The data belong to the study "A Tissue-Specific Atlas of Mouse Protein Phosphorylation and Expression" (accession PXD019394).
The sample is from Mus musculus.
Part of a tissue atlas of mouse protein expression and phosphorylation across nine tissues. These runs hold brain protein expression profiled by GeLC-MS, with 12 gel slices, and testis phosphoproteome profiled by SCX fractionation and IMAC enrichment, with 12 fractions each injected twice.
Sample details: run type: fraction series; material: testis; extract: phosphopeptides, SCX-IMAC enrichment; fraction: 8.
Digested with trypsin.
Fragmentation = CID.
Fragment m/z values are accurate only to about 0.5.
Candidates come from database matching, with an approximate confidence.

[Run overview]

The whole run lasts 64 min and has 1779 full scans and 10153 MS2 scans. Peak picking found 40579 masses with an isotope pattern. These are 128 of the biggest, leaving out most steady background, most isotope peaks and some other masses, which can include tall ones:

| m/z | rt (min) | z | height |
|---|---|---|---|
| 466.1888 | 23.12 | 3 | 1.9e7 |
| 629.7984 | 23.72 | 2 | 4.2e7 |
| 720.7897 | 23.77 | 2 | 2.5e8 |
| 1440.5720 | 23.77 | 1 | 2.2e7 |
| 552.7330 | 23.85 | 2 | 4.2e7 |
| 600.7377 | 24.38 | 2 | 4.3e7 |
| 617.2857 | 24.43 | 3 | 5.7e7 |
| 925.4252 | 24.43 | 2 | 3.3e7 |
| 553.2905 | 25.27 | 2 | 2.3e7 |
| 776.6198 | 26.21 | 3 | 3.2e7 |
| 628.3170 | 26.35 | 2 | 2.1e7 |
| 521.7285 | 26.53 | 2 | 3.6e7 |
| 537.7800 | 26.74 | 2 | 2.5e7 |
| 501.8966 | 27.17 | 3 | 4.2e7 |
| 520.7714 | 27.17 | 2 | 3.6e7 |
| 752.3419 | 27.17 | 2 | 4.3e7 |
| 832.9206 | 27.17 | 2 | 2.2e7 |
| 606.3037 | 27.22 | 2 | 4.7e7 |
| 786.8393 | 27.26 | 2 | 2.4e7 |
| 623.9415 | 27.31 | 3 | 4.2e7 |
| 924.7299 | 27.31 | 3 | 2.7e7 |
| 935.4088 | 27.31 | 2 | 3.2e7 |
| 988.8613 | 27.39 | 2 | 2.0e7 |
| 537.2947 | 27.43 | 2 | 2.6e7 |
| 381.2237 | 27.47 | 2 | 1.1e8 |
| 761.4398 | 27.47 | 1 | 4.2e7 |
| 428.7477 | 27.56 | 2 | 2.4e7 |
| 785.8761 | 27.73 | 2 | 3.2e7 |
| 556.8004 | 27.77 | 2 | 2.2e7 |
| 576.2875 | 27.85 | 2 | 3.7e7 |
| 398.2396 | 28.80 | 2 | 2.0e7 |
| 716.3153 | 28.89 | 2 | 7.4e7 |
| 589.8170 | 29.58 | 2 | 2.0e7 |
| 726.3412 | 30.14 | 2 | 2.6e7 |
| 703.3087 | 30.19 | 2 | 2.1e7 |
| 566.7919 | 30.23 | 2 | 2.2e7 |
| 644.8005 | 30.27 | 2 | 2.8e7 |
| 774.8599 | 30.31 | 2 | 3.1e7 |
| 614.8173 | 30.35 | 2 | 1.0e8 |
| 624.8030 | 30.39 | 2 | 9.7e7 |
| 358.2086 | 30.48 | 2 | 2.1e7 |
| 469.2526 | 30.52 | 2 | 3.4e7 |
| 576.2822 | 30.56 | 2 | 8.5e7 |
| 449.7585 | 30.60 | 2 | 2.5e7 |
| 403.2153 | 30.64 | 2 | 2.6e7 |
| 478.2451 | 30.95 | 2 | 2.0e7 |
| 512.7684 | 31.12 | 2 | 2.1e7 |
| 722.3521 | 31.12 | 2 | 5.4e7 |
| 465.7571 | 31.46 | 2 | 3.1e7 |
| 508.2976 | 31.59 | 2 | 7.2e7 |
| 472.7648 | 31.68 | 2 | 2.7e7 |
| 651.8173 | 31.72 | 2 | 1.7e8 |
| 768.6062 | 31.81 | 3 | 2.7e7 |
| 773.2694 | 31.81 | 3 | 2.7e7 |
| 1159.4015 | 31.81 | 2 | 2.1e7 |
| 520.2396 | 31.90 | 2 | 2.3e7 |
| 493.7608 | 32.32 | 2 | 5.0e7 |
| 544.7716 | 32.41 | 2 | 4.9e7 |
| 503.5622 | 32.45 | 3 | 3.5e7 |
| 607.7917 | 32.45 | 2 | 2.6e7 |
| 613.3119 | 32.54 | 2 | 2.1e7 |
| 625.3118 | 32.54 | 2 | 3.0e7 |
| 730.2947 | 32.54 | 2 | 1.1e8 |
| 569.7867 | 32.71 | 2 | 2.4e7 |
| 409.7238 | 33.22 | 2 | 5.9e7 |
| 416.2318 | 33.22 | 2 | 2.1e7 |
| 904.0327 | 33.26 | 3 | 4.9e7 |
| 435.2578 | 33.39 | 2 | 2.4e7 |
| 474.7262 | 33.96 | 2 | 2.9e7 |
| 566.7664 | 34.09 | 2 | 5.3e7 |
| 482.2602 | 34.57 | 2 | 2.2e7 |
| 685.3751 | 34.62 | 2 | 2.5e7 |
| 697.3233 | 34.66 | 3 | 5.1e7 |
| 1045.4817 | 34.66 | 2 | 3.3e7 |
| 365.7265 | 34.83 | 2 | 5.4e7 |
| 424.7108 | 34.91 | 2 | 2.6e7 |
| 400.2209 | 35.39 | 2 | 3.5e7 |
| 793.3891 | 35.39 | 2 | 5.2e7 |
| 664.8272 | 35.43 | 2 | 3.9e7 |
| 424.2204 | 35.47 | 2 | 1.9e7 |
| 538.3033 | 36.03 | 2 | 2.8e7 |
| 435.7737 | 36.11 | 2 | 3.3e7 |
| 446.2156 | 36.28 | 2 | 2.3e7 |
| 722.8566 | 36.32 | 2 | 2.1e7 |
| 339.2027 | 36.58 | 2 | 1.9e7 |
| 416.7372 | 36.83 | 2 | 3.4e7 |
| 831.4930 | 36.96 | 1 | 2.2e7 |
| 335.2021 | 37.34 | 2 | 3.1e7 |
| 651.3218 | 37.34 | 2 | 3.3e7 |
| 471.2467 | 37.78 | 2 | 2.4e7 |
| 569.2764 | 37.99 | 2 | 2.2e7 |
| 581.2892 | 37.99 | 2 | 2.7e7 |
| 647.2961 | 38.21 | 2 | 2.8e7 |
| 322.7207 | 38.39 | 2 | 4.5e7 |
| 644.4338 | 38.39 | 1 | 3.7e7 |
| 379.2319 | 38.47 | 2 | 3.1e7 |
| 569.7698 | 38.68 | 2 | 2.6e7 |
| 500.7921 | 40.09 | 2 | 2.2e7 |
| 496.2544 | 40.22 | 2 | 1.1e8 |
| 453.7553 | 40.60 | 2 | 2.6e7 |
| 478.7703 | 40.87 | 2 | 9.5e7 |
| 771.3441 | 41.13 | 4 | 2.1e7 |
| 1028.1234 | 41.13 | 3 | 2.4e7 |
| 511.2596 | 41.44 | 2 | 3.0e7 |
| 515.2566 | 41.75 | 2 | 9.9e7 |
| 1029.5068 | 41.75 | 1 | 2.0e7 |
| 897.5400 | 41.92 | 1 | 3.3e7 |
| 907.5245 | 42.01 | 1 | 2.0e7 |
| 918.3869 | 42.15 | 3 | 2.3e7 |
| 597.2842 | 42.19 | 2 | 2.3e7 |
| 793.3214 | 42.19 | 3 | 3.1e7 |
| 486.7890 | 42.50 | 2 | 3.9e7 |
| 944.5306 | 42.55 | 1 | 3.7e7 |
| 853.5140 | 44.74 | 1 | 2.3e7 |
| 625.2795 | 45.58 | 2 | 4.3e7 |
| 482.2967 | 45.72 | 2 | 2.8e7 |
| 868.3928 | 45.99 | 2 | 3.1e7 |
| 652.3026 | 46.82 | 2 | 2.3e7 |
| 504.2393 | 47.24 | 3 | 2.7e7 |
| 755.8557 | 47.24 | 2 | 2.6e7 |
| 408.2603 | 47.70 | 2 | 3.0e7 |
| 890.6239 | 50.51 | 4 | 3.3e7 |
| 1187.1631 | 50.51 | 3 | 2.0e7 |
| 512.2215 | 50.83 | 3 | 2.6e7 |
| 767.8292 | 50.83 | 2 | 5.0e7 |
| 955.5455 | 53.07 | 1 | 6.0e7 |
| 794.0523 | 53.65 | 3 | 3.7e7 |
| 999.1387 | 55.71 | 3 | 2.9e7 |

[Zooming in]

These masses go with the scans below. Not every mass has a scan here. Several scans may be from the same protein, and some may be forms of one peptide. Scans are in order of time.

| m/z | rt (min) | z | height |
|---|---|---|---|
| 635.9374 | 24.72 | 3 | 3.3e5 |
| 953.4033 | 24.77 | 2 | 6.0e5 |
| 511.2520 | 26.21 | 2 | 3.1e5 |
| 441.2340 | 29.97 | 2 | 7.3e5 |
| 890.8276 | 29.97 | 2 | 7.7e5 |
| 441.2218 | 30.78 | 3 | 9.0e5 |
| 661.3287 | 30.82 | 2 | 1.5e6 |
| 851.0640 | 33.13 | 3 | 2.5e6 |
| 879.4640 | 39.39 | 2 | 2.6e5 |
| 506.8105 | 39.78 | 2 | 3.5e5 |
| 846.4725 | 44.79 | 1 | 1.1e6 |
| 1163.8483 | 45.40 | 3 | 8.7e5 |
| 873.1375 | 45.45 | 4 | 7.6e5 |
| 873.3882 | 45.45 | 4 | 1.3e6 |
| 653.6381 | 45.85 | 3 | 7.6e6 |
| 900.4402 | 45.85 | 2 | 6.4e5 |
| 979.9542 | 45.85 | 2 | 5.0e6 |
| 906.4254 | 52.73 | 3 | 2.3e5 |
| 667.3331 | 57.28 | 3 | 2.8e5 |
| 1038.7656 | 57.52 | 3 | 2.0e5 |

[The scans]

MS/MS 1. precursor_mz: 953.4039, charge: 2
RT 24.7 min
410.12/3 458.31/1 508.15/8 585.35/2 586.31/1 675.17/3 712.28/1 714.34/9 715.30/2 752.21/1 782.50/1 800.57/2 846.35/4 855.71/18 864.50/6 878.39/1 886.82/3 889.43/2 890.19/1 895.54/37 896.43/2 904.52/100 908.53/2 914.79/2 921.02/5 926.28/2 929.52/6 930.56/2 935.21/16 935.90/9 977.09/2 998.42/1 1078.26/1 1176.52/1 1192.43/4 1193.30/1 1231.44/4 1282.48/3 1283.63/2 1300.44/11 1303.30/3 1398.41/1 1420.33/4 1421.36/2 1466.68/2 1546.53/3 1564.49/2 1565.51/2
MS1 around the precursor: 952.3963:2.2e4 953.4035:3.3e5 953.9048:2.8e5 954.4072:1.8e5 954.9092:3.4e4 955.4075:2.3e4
Annotated peaks:
410.12	y4-H3PO4
508.15	y4
675.17	y5
714.34	b6
715.30	b6+i
904.52	parent-H3PO4^2
929.52	b8
930.56	b8+i
977.09	y8
1192.43	y10
1193.30	y10+i
1231.44	b11
1300.44	b12-H3PO4
1303.30	y11-H2O
1420.33	y12
1421.36	y12+i
Proposed peptide: RETVVESQSSQS(ph)PS(ph)PK (95%)
Source protein: MKIAA3013 protein (Scaf11, Q6ZPE9)

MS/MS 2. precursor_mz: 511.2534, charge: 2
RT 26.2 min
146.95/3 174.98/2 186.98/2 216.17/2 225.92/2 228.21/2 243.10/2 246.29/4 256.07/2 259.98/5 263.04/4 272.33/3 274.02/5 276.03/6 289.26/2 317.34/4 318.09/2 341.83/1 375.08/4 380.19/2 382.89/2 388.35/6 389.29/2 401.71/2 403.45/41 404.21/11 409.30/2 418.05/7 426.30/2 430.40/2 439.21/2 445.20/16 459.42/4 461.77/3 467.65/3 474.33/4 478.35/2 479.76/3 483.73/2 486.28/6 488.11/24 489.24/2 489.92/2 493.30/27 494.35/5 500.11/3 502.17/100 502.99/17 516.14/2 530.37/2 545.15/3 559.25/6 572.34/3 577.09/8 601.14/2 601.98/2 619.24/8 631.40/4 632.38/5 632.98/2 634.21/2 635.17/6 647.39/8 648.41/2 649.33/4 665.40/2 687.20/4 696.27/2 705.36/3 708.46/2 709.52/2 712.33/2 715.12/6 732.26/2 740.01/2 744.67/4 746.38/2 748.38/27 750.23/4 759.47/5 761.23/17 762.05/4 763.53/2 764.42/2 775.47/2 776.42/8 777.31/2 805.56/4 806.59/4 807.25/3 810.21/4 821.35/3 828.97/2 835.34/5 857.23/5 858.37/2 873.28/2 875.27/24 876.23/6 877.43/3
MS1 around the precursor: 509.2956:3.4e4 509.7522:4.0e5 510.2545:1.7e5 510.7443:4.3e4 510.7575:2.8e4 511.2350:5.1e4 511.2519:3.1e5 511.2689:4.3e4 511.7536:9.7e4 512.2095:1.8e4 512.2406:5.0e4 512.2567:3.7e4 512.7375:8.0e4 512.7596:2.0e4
Annotated peaks:
146.95	y1
274.02	b3
375.08	b4
388.35	y4
389.29	y4+i
445.20	y5
488.11	b5-H2O
489.24	b5-H2O+i
502.17	parent-H2O^2
559.25	b6-H2O
577.09	b6
634.21	b7
647.39	y7
648.41	y7+i
687.20	b8-H2O
705.36	b8
748.38	y8
776.42	b9
777.31	b9+i
875.27	b10
876.23	b10+i
Proposed peptide: GSETMAGAAVK (99%)
Source protein: NAD(P)H-hydrate epimerase (Naxe, Q8K4Z3)

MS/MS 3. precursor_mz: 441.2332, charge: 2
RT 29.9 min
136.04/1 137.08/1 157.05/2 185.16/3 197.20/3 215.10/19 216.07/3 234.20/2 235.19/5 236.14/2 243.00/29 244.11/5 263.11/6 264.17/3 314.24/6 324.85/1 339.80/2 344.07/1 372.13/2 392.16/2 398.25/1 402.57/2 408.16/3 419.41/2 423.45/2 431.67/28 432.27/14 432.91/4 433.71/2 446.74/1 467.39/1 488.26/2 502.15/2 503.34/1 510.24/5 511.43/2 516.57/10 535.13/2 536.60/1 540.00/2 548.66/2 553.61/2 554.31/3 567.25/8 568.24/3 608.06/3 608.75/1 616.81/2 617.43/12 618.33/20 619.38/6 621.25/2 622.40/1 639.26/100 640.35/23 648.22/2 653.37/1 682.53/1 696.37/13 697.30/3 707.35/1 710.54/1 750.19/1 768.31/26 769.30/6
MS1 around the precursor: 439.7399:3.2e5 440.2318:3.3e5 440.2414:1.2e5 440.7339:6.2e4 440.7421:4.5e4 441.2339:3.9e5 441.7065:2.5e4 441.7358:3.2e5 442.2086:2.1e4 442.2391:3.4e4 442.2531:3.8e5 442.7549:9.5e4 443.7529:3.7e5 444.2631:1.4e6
Annotated peaks:
215.10	a2
243.00	b2
372.13	b3
432.27	parent-H2O^2
510.24	y4
511.43	y4+i
621.25	y5-H2O
639.26	y5
640.35	y5+i
648.22	b5
768.31	y6
769.30	y6+i
Proposed peptide: IEEYISK (80%)
Source protein: U4/U6 small nuclear ribonucleoprotein Prp31 (Prpf31, Q8CCF0), if the peptide is right

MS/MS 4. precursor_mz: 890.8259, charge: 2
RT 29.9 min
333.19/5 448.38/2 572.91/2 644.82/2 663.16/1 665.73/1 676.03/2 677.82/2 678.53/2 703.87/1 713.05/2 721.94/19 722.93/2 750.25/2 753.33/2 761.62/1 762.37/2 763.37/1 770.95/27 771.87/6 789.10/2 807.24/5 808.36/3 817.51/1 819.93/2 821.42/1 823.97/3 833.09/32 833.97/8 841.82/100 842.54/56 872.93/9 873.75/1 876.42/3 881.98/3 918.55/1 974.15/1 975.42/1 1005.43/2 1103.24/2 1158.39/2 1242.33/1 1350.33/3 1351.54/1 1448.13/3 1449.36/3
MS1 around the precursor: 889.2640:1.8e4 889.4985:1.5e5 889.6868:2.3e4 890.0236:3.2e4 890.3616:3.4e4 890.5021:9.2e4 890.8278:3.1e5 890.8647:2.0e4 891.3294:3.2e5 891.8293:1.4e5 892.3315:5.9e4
Annotated peaks:
333.19	y3
448.38	y4
644.82	y12-H3PO4^2
721.94	y14-H3PO4^2
770.95	y14^2
841.82	parent-H3PO4^2
881.98	parent-H2O^2
1005.43	b10-H3PO4
1350.33	b13-H3PO4
Proposed peptide: (pyro)-QEPGGSHMS(ph)ETEDTGR (90%)
Source protein: G patch domain-containing protein 8 (Gpatch8, A2A6A1)

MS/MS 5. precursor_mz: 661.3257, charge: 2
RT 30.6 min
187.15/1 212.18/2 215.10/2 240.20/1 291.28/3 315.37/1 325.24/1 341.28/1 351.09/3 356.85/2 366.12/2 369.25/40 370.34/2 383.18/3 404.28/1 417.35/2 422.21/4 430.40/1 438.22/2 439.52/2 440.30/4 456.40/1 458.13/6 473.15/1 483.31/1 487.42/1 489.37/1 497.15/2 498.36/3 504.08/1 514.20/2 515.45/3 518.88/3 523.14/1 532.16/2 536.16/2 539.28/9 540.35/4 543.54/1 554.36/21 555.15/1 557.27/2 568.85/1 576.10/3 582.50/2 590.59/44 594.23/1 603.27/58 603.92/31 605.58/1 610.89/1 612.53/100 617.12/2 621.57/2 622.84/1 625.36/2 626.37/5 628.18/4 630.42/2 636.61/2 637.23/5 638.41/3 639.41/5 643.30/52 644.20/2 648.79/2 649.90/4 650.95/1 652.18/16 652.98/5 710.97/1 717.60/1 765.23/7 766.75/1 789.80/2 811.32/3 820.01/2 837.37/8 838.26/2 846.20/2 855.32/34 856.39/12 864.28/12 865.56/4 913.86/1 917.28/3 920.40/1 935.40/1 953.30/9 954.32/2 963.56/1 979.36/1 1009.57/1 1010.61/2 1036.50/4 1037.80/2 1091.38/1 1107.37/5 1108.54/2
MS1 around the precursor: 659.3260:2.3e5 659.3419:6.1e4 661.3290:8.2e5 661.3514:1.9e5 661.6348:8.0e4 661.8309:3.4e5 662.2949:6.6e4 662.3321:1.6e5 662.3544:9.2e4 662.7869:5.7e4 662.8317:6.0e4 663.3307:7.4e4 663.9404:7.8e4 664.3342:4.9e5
Annotated peaks:
351.09	y3-H2O
369.25	y3
370.34	y3+i
383.18	y6^2
458.13	b5
536.16	y4
539.28	y5-H3PO4 or b6-H2O
554.36	y10^2
557.27	b6
612.53	parent-H3PO4^2
637.23	y5
652.18	parent-H2O^2
765.23	y6
855.32	b9-H3PO4
856.39	b9-H3PO4+i
864.28	y7
953.30	b9
954.32	b9+i
1036.50	y9
1107.37	y10
1108.54	y10+i
Proposed peptide: TLAGDVKTS(ph)PPR (95%) or TLAGDVKT(ph)SPPR (5%)
Source protein: AKT-interacting protein (Aktip, Q64362)

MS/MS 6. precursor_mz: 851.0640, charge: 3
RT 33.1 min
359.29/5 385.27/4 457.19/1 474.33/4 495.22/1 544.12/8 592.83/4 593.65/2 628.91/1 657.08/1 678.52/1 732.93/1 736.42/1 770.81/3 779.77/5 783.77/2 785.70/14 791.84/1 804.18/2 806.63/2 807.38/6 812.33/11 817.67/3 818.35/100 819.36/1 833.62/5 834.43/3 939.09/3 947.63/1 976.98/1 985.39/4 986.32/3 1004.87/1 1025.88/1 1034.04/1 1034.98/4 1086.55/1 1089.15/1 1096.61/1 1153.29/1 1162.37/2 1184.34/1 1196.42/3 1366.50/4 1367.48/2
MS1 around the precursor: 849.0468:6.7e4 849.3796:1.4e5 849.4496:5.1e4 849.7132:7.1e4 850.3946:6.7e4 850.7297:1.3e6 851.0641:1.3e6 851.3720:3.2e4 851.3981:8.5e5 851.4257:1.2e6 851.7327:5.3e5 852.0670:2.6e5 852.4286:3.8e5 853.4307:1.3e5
Annotated peaks:
385.27	y3
592.83	y9^2
783.77	y13^2
818.35	parent-H3PO4^3
1086.55	y9-H3PO4
1196.42	b11
1366.50	b13
1367.48	b13+i
Proposed peptide: VQEQGDQKAPDAVPS(ph)RPTT(ph)PLR at M+1 (70%) or VQEQGDQKAPDAVPS(ph)RPT(ph)TPLR at M+1 (15%) or VQEQGDQKAPDAVPSRPT(ph)T(ph)PLR at M+1 (10%)
Source protein: PAS domain containing repressor 1 (Pasd1, J9JI72)

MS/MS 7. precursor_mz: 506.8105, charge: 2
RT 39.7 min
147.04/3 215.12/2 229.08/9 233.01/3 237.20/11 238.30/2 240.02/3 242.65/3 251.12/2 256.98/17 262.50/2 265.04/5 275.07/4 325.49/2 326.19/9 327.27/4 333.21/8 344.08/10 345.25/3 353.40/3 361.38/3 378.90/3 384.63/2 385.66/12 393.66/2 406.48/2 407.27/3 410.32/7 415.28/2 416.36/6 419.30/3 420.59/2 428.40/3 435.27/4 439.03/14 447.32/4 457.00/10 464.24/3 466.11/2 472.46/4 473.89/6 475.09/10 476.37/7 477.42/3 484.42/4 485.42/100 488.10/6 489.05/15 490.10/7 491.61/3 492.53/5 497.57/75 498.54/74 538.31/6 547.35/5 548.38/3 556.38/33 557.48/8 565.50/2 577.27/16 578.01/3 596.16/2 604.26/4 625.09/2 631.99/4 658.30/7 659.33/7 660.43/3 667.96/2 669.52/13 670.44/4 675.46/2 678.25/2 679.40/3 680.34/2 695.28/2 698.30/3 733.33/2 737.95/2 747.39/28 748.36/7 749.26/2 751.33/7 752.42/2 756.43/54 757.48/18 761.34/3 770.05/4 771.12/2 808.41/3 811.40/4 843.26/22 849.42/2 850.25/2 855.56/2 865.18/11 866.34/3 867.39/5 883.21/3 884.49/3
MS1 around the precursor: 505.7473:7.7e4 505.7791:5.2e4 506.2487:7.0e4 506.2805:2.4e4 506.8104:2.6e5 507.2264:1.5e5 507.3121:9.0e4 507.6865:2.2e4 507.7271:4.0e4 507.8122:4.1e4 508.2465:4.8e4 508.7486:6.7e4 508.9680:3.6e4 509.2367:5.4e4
Annotated peaks:
147.04	y1
229.08	a3
256.98	b3
275.07	y2
326.19	b4-H2O
344.08	b4
439.03	b5-H2O
457.00	b5 or y9^2
497.57	parent-H2O^2
556.38	y5
557.48	y5+i
669.52	y6
670.44	y6+i
756.43	y7
757.48	y7+i
849.42	b9-NH3
855.56	y8
Proposed peptide: (carb)-GGVSLPALKK (80%)
Source protein: Histone H1.5 (H1-5, P43276), if the peptide is right

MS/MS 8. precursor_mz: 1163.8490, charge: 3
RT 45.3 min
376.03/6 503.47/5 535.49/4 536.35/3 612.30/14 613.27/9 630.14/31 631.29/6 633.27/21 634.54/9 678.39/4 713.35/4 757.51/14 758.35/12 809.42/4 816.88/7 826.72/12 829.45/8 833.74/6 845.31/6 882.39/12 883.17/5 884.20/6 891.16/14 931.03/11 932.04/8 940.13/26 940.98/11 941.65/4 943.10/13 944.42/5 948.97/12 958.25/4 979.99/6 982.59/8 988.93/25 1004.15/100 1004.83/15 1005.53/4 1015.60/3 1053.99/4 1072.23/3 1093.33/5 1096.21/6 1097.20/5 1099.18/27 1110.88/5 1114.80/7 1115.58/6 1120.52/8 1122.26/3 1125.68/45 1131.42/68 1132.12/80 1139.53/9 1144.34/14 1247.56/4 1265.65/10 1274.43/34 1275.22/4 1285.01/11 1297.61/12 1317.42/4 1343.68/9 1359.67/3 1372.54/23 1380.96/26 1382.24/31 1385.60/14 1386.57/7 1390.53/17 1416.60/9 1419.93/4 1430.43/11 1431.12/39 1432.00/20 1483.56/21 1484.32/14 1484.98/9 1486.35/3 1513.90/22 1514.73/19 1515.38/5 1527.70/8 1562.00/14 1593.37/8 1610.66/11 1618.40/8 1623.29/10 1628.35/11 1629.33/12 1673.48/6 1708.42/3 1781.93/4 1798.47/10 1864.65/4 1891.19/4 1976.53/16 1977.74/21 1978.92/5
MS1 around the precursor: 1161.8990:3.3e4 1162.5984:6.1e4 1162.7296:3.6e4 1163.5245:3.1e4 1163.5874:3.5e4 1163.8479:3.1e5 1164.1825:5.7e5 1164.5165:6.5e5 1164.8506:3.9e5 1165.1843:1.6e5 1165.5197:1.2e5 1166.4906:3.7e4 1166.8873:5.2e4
Annotated peaks:
612.30	y5-H2O
630.14	y5
631.29	y5+i
633.27	b5-H3PO4
757.51	y14^2
829.45	y7
845.31	b7-H3PO4
940.13	b17-H3PO4^2
943.10	b7
958.25	y8
988.93	b17^2 or b18-H3PO4^2
1004.15	y19^2
1072.23	y10
1131.42	parent-H3PO4^3
1274.43	y24^2
1297.61	b10
1317.42	b25-H3PO4^2
1385.60	b12-H3PO4
1386.57	b12-H3PO4+i
1416.60	y13
1431.12	b26^2
1483.56	b12
1610.66	y29^2
1618.40	y30-H3PO4^2
1623.29	b30-H3PO4^2
1628.35	y15
1629.33	y15+i
Proposed peptide: RLS(ph)LT(ph)PDPEKGEPPALDPESQGGEAQPPEC(cam)K (99%)
Source protein: FK506-binding protein 15 (Fkbp15, Q6P9Q6)

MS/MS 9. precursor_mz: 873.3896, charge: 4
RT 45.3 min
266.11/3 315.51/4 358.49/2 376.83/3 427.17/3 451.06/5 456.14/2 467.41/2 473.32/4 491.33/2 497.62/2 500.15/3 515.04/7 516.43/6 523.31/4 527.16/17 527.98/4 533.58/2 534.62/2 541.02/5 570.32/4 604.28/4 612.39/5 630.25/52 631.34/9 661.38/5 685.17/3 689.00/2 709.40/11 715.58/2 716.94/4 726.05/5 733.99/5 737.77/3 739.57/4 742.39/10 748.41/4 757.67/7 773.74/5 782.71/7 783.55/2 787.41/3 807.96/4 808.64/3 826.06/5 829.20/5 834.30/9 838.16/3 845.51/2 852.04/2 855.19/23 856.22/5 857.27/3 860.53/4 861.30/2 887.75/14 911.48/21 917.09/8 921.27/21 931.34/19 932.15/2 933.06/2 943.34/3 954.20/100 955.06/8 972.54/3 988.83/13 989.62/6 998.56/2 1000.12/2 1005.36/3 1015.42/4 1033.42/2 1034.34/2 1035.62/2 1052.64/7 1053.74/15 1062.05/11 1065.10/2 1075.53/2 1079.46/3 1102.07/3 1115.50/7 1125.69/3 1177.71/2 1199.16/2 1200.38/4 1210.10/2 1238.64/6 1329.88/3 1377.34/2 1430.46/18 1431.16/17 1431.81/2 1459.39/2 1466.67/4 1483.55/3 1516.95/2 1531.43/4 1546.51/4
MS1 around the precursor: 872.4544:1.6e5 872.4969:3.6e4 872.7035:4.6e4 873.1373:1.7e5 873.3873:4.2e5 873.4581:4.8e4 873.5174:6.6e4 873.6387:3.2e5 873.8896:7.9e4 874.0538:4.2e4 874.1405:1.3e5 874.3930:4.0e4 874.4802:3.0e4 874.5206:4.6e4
Annotated peaks:
630.25	y5
631.34	y5+i
826.06	b15-H3PO4^2
845.51	b7-H3PO4
855.19	b24-H3PO4^3
887.75	b24^3
911.48	b25^3
931.34	b16^2
943.34	b7
954.20	b26^3 or b27-H3PO4^3
988.83	b18-H3PO4^2 or b17^2
1015.42	y9
1062.05	b29^3
1102.07	b19^2
1430.46	b27-H3PO4^2 or b26^2
1483.55	b12
Proposed peptide: RLS(ph)LT(ph)PDPEKGEPPALDPESQGGEAQPPEC(cam)K at M+1 (90%) or RLS(ph)LT(ph)PDPEKGEPPALDPESQ(deam)GGEAQPPEC(cam)K (5%)
Source protein: FK506-binding protein 15 (Fkbp15, Q6P9Q6)

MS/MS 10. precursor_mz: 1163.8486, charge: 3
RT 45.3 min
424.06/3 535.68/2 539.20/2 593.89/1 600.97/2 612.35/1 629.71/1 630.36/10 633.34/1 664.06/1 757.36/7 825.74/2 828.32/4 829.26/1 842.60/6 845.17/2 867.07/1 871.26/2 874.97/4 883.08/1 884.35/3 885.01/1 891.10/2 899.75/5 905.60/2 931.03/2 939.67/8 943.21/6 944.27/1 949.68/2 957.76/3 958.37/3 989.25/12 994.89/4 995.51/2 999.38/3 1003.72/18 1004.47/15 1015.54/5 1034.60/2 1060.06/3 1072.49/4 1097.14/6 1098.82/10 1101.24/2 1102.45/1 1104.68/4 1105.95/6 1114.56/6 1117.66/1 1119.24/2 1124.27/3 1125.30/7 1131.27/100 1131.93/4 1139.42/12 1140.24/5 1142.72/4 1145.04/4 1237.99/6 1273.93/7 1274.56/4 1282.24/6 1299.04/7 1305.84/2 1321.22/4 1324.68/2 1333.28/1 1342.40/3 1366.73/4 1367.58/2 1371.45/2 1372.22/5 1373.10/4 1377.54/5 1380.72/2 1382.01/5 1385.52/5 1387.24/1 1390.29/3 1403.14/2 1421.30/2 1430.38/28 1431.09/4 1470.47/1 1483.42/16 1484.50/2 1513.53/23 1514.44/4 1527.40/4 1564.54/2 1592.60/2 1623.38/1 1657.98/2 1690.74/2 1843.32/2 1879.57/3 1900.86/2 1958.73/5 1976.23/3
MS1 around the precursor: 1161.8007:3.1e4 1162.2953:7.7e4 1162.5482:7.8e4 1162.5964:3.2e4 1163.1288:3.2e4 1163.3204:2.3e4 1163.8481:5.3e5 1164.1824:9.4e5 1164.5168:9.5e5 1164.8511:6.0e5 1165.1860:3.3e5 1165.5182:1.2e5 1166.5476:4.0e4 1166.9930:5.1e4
The same precursor as scan 8 and at about the same time. The peaks in common include scan 8's b7, b12, y5, y8, y10, y14^2, y19^2 and y24^2.
Annotated peaks:
630.36	y5
757.36	y14^2
828.32	b6
874.97	b15^2
943.21	b7
944.27	b7+i
958.37	y8
989.25	b17^2
1003.72	y19^2
1072.49	y10
1131.27	parent-H3PO4^3
1237.99	b22^2
1273.93	y24^2
1282.24	b24-H3PO4^2
1366.73	b25^2
1385.52	b12-H3PO4
1430.38	b27-H3PO4^2 or b26^2
1483.42	b12
1484.50	b12+i
1513.53	y14
1514.44	y14+i
1958.73	b17-H2O
Proposed peptide: RLS(ph)LT(ph)PDPEKGEPPALDPESQGGEAQPPEC(cam)K (99%)
Source protein: FK506-binding protein 15 (Fkbp15, Q6P9Q6)

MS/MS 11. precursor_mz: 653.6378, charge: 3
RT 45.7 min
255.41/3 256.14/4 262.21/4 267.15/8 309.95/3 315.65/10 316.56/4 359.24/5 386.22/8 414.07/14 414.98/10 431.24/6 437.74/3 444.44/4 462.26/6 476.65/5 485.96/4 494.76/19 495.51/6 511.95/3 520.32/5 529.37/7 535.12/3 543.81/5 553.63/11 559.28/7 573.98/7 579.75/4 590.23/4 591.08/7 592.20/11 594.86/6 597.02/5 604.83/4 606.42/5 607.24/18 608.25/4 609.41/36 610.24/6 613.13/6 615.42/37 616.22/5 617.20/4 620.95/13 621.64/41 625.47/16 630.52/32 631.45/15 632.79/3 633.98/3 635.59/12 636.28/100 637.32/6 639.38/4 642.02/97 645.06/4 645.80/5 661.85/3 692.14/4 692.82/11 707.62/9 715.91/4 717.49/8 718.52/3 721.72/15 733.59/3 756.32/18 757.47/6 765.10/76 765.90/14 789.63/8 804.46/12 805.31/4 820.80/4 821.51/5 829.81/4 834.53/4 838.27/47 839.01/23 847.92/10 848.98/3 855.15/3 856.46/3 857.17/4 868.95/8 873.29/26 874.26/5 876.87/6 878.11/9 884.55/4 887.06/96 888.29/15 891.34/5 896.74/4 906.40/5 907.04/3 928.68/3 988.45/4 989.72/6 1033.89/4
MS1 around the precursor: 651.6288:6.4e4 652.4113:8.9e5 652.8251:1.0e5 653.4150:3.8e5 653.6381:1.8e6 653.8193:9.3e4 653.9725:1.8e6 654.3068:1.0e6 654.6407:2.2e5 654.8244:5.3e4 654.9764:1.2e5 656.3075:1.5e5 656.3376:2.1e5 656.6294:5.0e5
Annotated peaks:
262.21	y2
315.65	y6^2
431.24	b3
462.26	y4
494.76	y10^2
630.52	y6
631.45	y6+i
692.82	y13^2
717.49	y7
718.52	y7+i
721.72	y14^2
765.10	y15^2
804.46	y8 or b7
838.27	y16^2 or y17-H3PO4^2
878.11	y17-H2O^2
887.06	y17^2
Proposed peptide: WPFSGKTS(ph)PSSSPASLSR (70%) or WPFSGKT(ph)SPSSSPASLSR (20%)
Source protein: Choline-phosphate cytidylyltransferase A (Pcyt1a, P49586)

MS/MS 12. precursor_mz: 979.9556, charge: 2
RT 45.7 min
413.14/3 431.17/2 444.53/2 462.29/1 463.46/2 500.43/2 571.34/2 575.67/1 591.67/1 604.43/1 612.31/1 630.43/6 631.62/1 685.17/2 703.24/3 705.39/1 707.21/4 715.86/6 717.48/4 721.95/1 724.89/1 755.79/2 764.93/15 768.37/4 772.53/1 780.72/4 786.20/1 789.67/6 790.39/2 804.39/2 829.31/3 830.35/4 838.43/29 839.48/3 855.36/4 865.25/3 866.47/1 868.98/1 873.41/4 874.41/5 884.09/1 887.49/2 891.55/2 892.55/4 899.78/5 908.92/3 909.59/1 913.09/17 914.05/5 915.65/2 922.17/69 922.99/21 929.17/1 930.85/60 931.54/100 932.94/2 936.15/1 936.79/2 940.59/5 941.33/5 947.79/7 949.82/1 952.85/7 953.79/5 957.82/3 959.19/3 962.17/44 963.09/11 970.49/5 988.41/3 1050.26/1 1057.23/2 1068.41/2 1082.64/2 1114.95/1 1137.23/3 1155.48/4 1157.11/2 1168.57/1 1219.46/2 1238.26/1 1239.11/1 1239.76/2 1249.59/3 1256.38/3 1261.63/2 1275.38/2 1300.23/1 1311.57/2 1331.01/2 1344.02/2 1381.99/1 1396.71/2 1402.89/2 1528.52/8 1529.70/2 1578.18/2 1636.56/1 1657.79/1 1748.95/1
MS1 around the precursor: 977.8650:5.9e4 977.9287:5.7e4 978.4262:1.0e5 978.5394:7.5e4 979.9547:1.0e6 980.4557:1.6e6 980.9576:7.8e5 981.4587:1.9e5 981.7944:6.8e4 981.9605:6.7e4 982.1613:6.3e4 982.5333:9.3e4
Annotated peaks:
413.14	b3-H2O
630.43	y6
631.62	y6+i
703.24	b6
715.86	y15-H3PO4^2
717.48	y7
764.93	y15^2
804.39	b7
838.43	y16^2
874.41	b8-NH3
930.85	parent-H3PO4^2
988.41	b9
1068.41	y10
1155.48	y11
1311.57	b12-H2O
Proposed peptide: WPFSGKTSPSS(ph)SPASLSR (45%) or WPFSGKTSPSSS(ph)PASLSR (40%) or WPFSGKTSPS(ph)SSPASLSR (10%)
Source protein: Choline-phosphate cytidylyltransferase A (Pcyt1a, P49586)

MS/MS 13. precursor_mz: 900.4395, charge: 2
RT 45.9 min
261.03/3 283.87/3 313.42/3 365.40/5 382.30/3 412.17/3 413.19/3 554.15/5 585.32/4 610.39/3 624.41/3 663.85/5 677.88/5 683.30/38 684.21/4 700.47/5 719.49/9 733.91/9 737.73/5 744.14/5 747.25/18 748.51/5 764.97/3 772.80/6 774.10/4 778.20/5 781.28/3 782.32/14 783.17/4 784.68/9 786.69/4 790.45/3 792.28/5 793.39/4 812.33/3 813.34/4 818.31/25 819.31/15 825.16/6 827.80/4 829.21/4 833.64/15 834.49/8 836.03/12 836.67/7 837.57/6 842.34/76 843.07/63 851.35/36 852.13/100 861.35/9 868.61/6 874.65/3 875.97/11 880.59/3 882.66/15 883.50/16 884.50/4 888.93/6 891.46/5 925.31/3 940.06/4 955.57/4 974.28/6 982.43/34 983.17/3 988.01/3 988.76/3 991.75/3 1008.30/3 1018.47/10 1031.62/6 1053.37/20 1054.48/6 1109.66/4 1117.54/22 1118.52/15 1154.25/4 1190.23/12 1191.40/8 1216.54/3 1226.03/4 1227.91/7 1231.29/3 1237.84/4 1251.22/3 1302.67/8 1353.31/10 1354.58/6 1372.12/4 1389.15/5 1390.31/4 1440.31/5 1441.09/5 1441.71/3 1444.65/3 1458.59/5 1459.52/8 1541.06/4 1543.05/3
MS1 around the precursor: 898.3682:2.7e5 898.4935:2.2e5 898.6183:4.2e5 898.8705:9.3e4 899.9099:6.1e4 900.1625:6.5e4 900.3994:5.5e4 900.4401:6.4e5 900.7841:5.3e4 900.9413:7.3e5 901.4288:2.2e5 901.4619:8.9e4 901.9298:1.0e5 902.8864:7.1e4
Annotated peaks:
585.32	y6-H3PO4
610.39	b5
683.30	y6
719.49	a6
733.91	y13^2
747.25	b6
782.32	y7
783.17	y7+i
818.31	b7
819.31	b7+i
851.35	parent-H3PO4^2
955.57	y10-H3PO4
982.43	y9
1018.47	b9
1053.37	y10
1054.48	y10+i
1117.54	b10
1118.52	b10+i
1190.23	y11
1191.40	y11+i
1302.67	b12
1353.31	y12
1458.59	b14-H3PO4
Proposed peptide: YGLIYHASLVGQSS(ph)PK (80%) or YGLIYHASLVGQS(ph)SPK (15%)
Source protein: Nucleolar protein 58 (Nop58, Q6DFW4)

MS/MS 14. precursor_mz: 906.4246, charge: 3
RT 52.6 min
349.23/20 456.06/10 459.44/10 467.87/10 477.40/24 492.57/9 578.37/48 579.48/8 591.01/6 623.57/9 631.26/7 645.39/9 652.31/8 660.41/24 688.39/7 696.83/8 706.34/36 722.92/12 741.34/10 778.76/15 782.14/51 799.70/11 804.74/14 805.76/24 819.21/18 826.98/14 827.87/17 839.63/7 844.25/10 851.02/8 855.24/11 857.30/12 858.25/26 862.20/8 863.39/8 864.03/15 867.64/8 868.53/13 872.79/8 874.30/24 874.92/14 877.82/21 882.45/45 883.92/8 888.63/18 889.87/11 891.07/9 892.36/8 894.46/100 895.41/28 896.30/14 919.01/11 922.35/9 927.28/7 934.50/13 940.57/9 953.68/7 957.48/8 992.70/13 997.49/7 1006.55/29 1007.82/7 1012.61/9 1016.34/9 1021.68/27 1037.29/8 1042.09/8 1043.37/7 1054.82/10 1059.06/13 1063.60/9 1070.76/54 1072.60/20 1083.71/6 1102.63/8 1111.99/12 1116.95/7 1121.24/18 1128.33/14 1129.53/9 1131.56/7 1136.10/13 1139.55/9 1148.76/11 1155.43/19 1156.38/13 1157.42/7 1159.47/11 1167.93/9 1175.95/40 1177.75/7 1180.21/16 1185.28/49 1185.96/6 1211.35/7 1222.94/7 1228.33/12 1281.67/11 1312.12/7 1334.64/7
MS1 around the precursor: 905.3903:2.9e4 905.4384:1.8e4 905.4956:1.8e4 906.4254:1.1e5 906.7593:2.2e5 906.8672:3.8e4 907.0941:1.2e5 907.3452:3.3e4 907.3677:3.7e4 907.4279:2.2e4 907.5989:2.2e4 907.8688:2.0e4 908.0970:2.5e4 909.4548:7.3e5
Annotated peaks:
349.23	y3
477.40	y4
578.37	y5
579.48	y5+i
660.41	b6-H2O
688.39	y6-H2O
706.34	y6
782.14	y14^2
827.87	b15^2
894.46	b9-H3PO4
895.41	b9-H3PO4+i
934.50	y8
992.70	b9
997.49	b18-H2O^2
1006.55	b18^2
1021.68	b19-H3PO4^2
1063.60	y9
1070.76	b19^2
1121.24	b20^2
1136.10	b21-H3PO4^2
1155.43	b10
1156.38	b10+i
1185.28	b21^2
1334.64	y12
Proposed peptide: RVS(ph)PASSVQYPMSALEEVQTQSSR (65%) or RVSPAS(ph)SVQYPMSALEEVQTQSSR (20%) or RVSPASS(ph)VQYPMSALEEVQTQSSR (15%)
Source protein: Protein TASOR 2 (Tasor2, Q5DTT3)

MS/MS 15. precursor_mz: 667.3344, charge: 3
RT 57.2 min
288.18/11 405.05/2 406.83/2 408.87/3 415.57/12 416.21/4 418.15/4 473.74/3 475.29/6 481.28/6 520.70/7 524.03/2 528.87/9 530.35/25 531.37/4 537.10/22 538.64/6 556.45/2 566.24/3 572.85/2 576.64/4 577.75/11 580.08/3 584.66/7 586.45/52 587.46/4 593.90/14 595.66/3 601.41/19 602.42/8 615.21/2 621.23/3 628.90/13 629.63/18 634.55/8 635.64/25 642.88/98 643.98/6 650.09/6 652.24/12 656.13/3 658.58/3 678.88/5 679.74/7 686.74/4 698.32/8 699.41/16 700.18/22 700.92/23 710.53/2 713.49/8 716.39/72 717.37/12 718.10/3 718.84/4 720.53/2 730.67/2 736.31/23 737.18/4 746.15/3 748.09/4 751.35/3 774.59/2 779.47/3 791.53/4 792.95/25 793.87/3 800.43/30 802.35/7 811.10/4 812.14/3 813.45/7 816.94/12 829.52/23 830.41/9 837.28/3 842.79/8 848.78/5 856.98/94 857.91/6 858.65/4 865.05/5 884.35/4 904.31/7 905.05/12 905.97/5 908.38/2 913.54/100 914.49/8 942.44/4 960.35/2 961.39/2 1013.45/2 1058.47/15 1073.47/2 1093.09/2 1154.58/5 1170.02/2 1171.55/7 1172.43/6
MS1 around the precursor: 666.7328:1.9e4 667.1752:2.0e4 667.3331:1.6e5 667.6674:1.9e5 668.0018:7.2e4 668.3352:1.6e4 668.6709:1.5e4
Annotated peaks:
288.18	y2
416.21	y3
530.35	y4
531.37	y4+i
586.45	b9^2
593.90	b10-H3PO4^2
601.41	y5
602.42	y5+i
642.88	b10^2
698.32	y6-H2O
699.41	y6-NH3
700.18	b11^2
716.39	y6
717.37	y6+i
736.31	b12^2
792.95	b13^2
829.52	y7
830.41	y7+i
856.98	b14^2
913.54	b15^2
1058.47	b8
1171.55	b9
1172.43	b9+i
Proposed peptide: YSRS(ph)LEELLLDANQLR (60%) or YS(ph)RSLEELLLDANQLR (35%)
Source protein: Protein scribble homolog (Scrib, Q80U72)

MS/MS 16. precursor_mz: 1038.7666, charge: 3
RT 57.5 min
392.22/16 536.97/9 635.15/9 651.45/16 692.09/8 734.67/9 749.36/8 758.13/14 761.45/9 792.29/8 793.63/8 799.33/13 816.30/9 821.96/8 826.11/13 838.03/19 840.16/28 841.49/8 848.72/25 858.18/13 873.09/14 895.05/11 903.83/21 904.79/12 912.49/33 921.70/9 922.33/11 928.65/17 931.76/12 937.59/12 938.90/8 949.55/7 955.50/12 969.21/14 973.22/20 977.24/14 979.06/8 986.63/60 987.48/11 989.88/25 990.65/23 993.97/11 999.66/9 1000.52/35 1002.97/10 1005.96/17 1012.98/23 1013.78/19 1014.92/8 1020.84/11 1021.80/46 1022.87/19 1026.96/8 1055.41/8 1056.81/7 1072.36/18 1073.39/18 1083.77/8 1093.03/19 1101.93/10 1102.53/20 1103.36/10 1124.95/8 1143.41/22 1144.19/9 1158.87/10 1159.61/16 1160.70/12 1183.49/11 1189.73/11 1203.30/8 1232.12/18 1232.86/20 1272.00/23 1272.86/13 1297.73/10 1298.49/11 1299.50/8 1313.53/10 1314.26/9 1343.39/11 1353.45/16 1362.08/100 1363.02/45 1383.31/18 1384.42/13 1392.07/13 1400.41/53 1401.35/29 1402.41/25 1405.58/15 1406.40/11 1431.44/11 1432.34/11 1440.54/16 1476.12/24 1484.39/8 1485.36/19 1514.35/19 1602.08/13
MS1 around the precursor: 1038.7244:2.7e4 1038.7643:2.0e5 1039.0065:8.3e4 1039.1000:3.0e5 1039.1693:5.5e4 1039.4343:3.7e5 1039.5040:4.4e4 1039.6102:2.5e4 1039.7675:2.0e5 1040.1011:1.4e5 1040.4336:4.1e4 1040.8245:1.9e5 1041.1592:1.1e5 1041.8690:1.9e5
Annotated peaks:
392.22	y4
873.09	b18-H3PO4^2
912.49	y8
921.70	b18^2
937.59	b19-H3PO4^2
938.90	y17^2
977.24	b10-NH3 or b19-H2O^2
986.63	b19^2
1021.80	b20^2
1072.36	y9
1101.93	b21^2
1143.41	y10
1158.87	b22^2
1183.49	b23-H3PO4^2
1343.39	y12 or y24^2
1362.08	b25^2
1400.41	y13
1405.58	b26^2
1484.39	b28^2
1514.35	b14
Proposed peptide: RGTGGDS(ph)GPEEDYLSLGAEAC(cam)NFMQSSAK (65%) or RGT(ph)GGDSGPEEDYLSLGAEAC(cam)NFMQSSAK (25%) or RGTGGDSGPEEDYLS(ph)LGAEAC(cam)NFMQSSAK (5%)
Source protein: Synaptopodin-2 (Synpo2, Q91YE8)

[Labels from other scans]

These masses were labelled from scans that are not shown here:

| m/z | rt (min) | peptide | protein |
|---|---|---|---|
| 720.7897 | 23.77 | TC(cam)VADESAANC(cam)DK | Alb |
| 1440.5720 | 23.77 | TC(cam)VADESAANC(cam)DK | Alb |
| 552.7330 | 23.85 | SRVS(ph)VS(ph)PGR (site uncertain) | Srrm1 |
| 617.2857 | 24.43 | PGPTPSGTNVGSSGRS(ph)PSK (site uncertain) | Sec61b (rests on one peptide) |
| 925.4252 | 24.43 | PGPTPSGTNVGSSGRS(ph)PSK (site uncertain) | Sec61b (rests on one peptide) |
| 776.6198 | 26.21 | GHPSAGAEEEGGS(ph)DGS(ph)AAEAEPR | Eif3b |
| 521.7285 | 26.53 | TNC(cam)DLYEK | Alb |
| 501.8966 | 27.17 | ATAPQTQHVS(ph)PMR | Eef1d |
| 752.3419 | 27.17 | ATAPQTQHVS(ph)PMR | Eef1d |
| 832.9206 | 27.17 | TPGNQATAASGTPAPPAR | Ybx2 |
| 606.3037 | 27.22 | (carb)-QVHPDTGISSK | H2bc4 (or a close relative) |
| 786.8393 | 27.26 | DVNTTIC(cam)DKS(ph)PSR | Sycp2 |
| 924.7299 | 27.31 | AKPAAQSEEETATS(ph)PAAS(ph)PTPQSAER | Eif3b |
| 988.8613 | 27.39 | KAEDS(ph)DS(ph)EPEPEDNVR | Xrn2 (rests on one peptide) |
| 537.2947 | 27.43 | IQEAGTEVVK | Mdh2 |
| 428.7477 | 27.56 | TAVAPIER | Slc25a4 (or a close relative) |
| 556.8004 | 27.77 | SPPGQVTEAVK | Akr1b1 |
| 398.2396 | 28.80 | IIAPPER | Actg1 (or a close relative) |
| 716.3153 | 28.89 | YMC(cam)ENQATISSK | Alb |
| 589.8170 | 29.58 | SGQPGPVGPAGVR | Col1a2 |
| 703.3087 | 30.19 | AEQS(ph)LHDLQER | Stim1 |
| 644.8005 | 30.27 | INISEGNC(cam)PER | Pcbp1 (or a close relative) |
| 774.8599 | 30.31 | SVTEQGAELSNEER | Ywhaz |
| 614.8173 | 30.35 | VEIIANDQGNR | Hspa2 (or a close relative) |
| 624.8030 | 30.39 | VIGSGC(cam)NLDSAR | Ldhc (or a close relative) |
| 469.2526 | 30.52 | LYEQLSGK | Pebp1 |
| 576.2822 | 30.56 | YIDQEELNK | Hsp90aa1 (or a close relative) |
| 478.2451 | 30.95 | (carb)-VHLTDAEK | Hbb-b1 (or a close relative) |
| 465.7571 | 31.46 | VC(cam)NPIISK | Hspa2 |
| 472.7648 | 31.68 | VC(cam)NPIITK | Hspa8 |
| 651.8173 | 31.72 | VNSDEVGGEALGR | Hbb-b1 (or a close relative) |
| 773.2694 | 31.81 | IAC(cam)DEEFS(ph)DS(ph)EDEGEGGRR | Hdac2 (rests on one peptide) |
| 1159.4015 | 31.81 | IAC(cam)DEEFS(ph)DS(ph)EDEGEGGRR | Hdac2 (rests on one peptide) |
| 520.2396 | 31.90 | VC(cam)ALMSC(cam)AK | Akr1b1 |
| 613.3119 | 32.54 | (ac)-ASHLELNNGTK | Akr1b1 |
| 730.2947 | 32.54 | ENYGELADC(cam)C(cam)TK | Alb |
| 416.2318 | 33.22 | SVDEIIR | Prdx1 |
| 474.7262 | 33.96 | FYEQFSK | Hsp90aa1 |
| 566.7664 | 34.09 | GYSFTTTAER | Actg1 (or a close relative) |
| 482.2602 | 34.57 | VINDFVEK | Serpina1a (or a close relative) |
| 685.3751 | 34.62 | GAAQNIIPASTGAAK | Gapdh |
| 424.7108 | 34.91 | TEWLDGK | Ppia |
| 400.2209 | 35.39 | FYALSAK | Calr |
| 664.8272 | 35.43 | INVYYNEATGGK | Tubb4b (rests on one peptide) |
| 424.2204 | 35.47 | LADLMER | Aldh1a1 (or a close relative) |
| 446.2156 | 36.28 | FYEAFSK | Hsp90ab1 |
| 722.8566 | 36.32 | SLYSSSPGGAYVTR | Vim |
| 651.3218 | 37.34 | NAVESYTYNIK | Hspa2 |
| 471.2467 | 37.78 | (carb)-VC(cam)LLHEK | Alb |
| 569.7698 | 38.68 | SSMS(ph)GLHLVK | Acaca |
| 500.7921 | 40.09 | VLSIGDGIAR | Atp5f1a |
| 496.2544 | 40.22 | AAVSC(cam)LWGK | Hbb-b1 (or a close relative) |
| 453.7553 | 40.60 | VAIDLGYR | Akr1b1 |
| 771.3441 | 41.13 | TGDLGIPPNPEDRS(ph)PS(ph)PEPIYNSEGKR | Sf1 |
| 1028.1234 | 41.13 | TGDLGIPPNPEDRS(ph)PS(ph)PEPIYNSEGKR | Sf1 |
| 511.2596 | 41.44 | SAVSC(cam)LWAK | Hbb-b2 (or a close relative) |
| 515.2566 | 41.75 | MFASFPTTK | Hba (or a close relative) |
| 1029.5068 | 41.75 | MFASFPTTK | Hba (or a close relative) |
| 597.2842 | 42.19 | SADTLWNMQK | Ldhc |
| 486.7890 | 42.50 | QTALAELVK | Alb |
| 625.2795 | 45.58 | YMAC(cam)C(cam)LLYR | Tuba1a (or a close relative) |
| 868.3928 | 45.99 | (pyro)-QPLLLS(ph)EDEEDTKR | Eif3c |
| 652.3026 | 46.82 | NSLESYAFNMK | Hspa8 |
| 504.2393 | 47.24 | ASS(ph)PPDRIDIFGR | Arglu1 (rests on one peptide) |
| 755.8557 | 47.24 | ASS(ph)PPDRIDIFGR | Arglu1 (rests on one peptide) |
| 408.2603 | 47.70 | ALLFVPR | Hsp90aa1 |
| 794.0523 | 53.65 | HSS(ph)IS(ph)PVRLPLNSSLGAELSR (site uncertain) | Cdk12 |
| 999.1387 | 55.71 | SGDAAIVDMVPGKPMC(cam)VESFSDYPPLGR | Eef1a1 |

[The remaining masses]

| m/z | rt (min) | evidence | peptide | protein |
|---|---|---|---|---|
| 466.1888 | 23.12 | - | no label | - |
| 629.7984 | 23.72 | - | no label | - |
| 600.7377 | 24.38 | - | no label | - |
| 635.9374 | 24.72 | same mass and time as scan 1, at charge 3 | RETVVESQSSQS(ph)PS(ph)PK | Scaf11 |
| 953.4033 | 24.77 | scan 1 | RETVVESQSSQS(ph)PS(ph)PK | Scaf11 |
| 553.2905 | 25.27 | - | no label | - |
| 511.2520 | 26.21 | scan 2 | GSETMAGAAVK | Naxe |
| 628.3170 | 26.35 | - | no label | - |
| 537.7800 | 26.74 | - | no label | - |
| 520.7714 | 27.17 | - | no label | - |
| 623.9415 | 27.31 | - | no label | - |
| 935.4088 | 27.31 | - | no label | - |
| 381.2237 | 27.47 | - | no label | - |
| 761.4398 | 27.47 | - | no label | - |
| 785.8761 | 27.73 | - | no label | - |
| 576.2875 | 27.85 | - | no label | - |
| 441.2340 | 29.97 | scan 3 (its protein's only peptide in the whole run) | IEEYISK (uncertain) | Prpf31, if the peptide is right (rests on one peptide) |
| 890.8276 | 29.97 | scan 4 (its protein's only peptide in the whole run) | (pyro)-QEPGGSHMS(ph)ETEDTGR | Gpatch8 (rests on one peptide) |
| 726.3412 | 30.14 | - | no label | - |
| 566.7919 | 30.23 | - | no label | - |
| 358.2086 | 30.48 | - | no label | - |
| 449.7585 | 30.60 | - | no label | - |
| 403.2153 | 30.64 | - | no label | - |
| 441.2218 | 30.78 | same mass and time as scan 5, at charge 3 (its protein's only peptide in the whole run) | TLAGDVKTS(ph)PPR (site uncertain) | Aktip (rests on one peptide) |
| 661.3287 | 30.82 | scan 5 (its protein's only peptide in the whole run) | TLAGDVKTS(ph)PPR (site uncertain) | Aktip (rests on one peptide) |
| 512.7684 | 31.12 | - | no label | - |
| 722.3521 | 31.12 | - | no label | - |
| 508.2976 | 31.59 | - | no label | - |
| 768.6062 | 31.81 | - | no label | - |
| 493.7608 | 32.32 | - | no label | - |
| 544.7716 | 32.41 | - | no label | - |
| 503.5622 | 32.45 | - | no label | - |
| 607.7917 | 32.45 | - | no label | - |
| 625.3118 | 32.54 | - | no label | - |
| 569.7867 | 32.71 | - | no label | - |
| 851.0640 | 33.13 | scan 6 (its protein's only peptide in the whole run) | VQEQGDQKAPDAVPS(ph)RPTT(ph)PLR at M+1 (site uncertain) | Pasd1 (rests on one peptide) |
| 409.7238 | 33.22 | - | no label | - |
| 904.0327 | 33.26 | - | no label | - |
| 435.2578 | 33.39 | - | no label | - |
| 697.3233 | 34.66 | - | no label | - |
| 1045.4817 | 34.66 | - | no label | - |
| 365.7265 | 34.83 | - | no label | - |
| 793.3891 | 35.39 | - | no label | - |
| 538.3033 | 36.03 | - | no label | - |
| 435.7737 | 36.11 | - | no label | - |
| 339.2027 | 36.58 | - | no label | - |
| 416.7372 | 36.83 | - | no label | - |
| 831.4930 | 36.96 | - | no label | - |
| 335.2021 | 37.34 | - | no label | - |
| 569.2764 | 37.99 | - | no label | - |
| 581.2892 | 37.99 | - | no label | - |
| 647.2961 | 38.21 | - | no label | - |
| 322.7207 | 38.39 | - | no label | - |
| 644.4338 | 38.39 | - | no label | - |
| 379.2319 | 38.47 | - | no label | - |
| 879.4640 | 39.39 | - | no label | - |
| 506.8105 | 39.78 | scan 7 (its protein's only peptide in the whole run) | (carb)-GGVSLPALKK (uncertain) | H1-5, if the peptide is right (rests on one peptide) |
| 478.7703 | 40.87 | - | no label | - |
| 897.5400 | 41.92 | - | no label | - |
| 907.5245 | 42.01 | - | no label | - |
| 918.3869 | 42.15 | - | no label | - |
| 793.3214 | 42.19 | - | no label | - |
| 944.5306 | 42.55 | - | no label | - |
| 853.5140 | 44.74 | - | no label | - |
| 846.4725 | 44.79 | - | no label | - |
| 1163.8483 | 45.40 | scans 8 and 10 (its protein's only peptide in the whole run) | RLS(ph)LT(ph)PDPEKGEPPALDPESQGGEAQPPEC(cam)K | Fkbp15 (rests on one peptide) |
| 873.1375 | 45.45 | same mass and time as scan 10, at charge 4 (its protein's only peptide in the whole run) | RLS(ph)LT(ph)PDPEKGEPPALDPESQGGEAQPPEC(cam)K | Fkbp15 (rests on one peptide) |
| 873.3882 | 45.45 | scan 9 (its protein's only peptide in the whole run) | RLS(ph)LT(ph)PDPEKGEPPALDPESQGGEAQPPEC(cam)K at M+1 | Fkbp15 (rests on one peptide) |
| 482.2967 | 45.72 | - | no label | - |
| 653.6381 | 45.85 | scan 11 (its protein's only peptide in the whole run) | WPFSGKTS(ph)PSSSPASLSR (site uncertain) | Pcyt1a (rests on one peptide) |
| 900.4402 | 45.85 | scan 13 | YGLIYHASLVGQSS(ph)PK (site uncertain) | Nop58 |
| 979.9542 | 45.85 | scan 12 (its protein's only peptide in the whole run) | WPFSGKTSPSS(ph)SPASLSR (site uncertain) | Pcyt1a (rests on one peptide) |
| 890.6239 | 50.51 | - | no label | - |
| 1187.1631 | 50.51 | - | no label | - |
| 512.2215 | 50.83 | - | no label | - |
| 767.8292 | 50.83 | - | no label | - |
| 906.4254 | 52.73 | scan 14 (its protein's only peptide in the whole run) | RVS(ph)PASSVQYPMSALEEVQTQSSR (site uncertain) | Tasor2 (rests on one peptide) |
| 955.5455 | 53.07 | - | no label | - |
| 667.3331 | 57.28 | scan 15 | YSRS(ph)LEELLLDANQLR (site uncertain) | Scrib |
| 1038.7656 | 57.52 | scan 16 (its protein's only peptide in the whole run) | RGTGGDS(ph)GPEEDYLSLGAEAC(cam)NFMQSSAK (site uncertain) | Synpo2 (rests on one peptide) |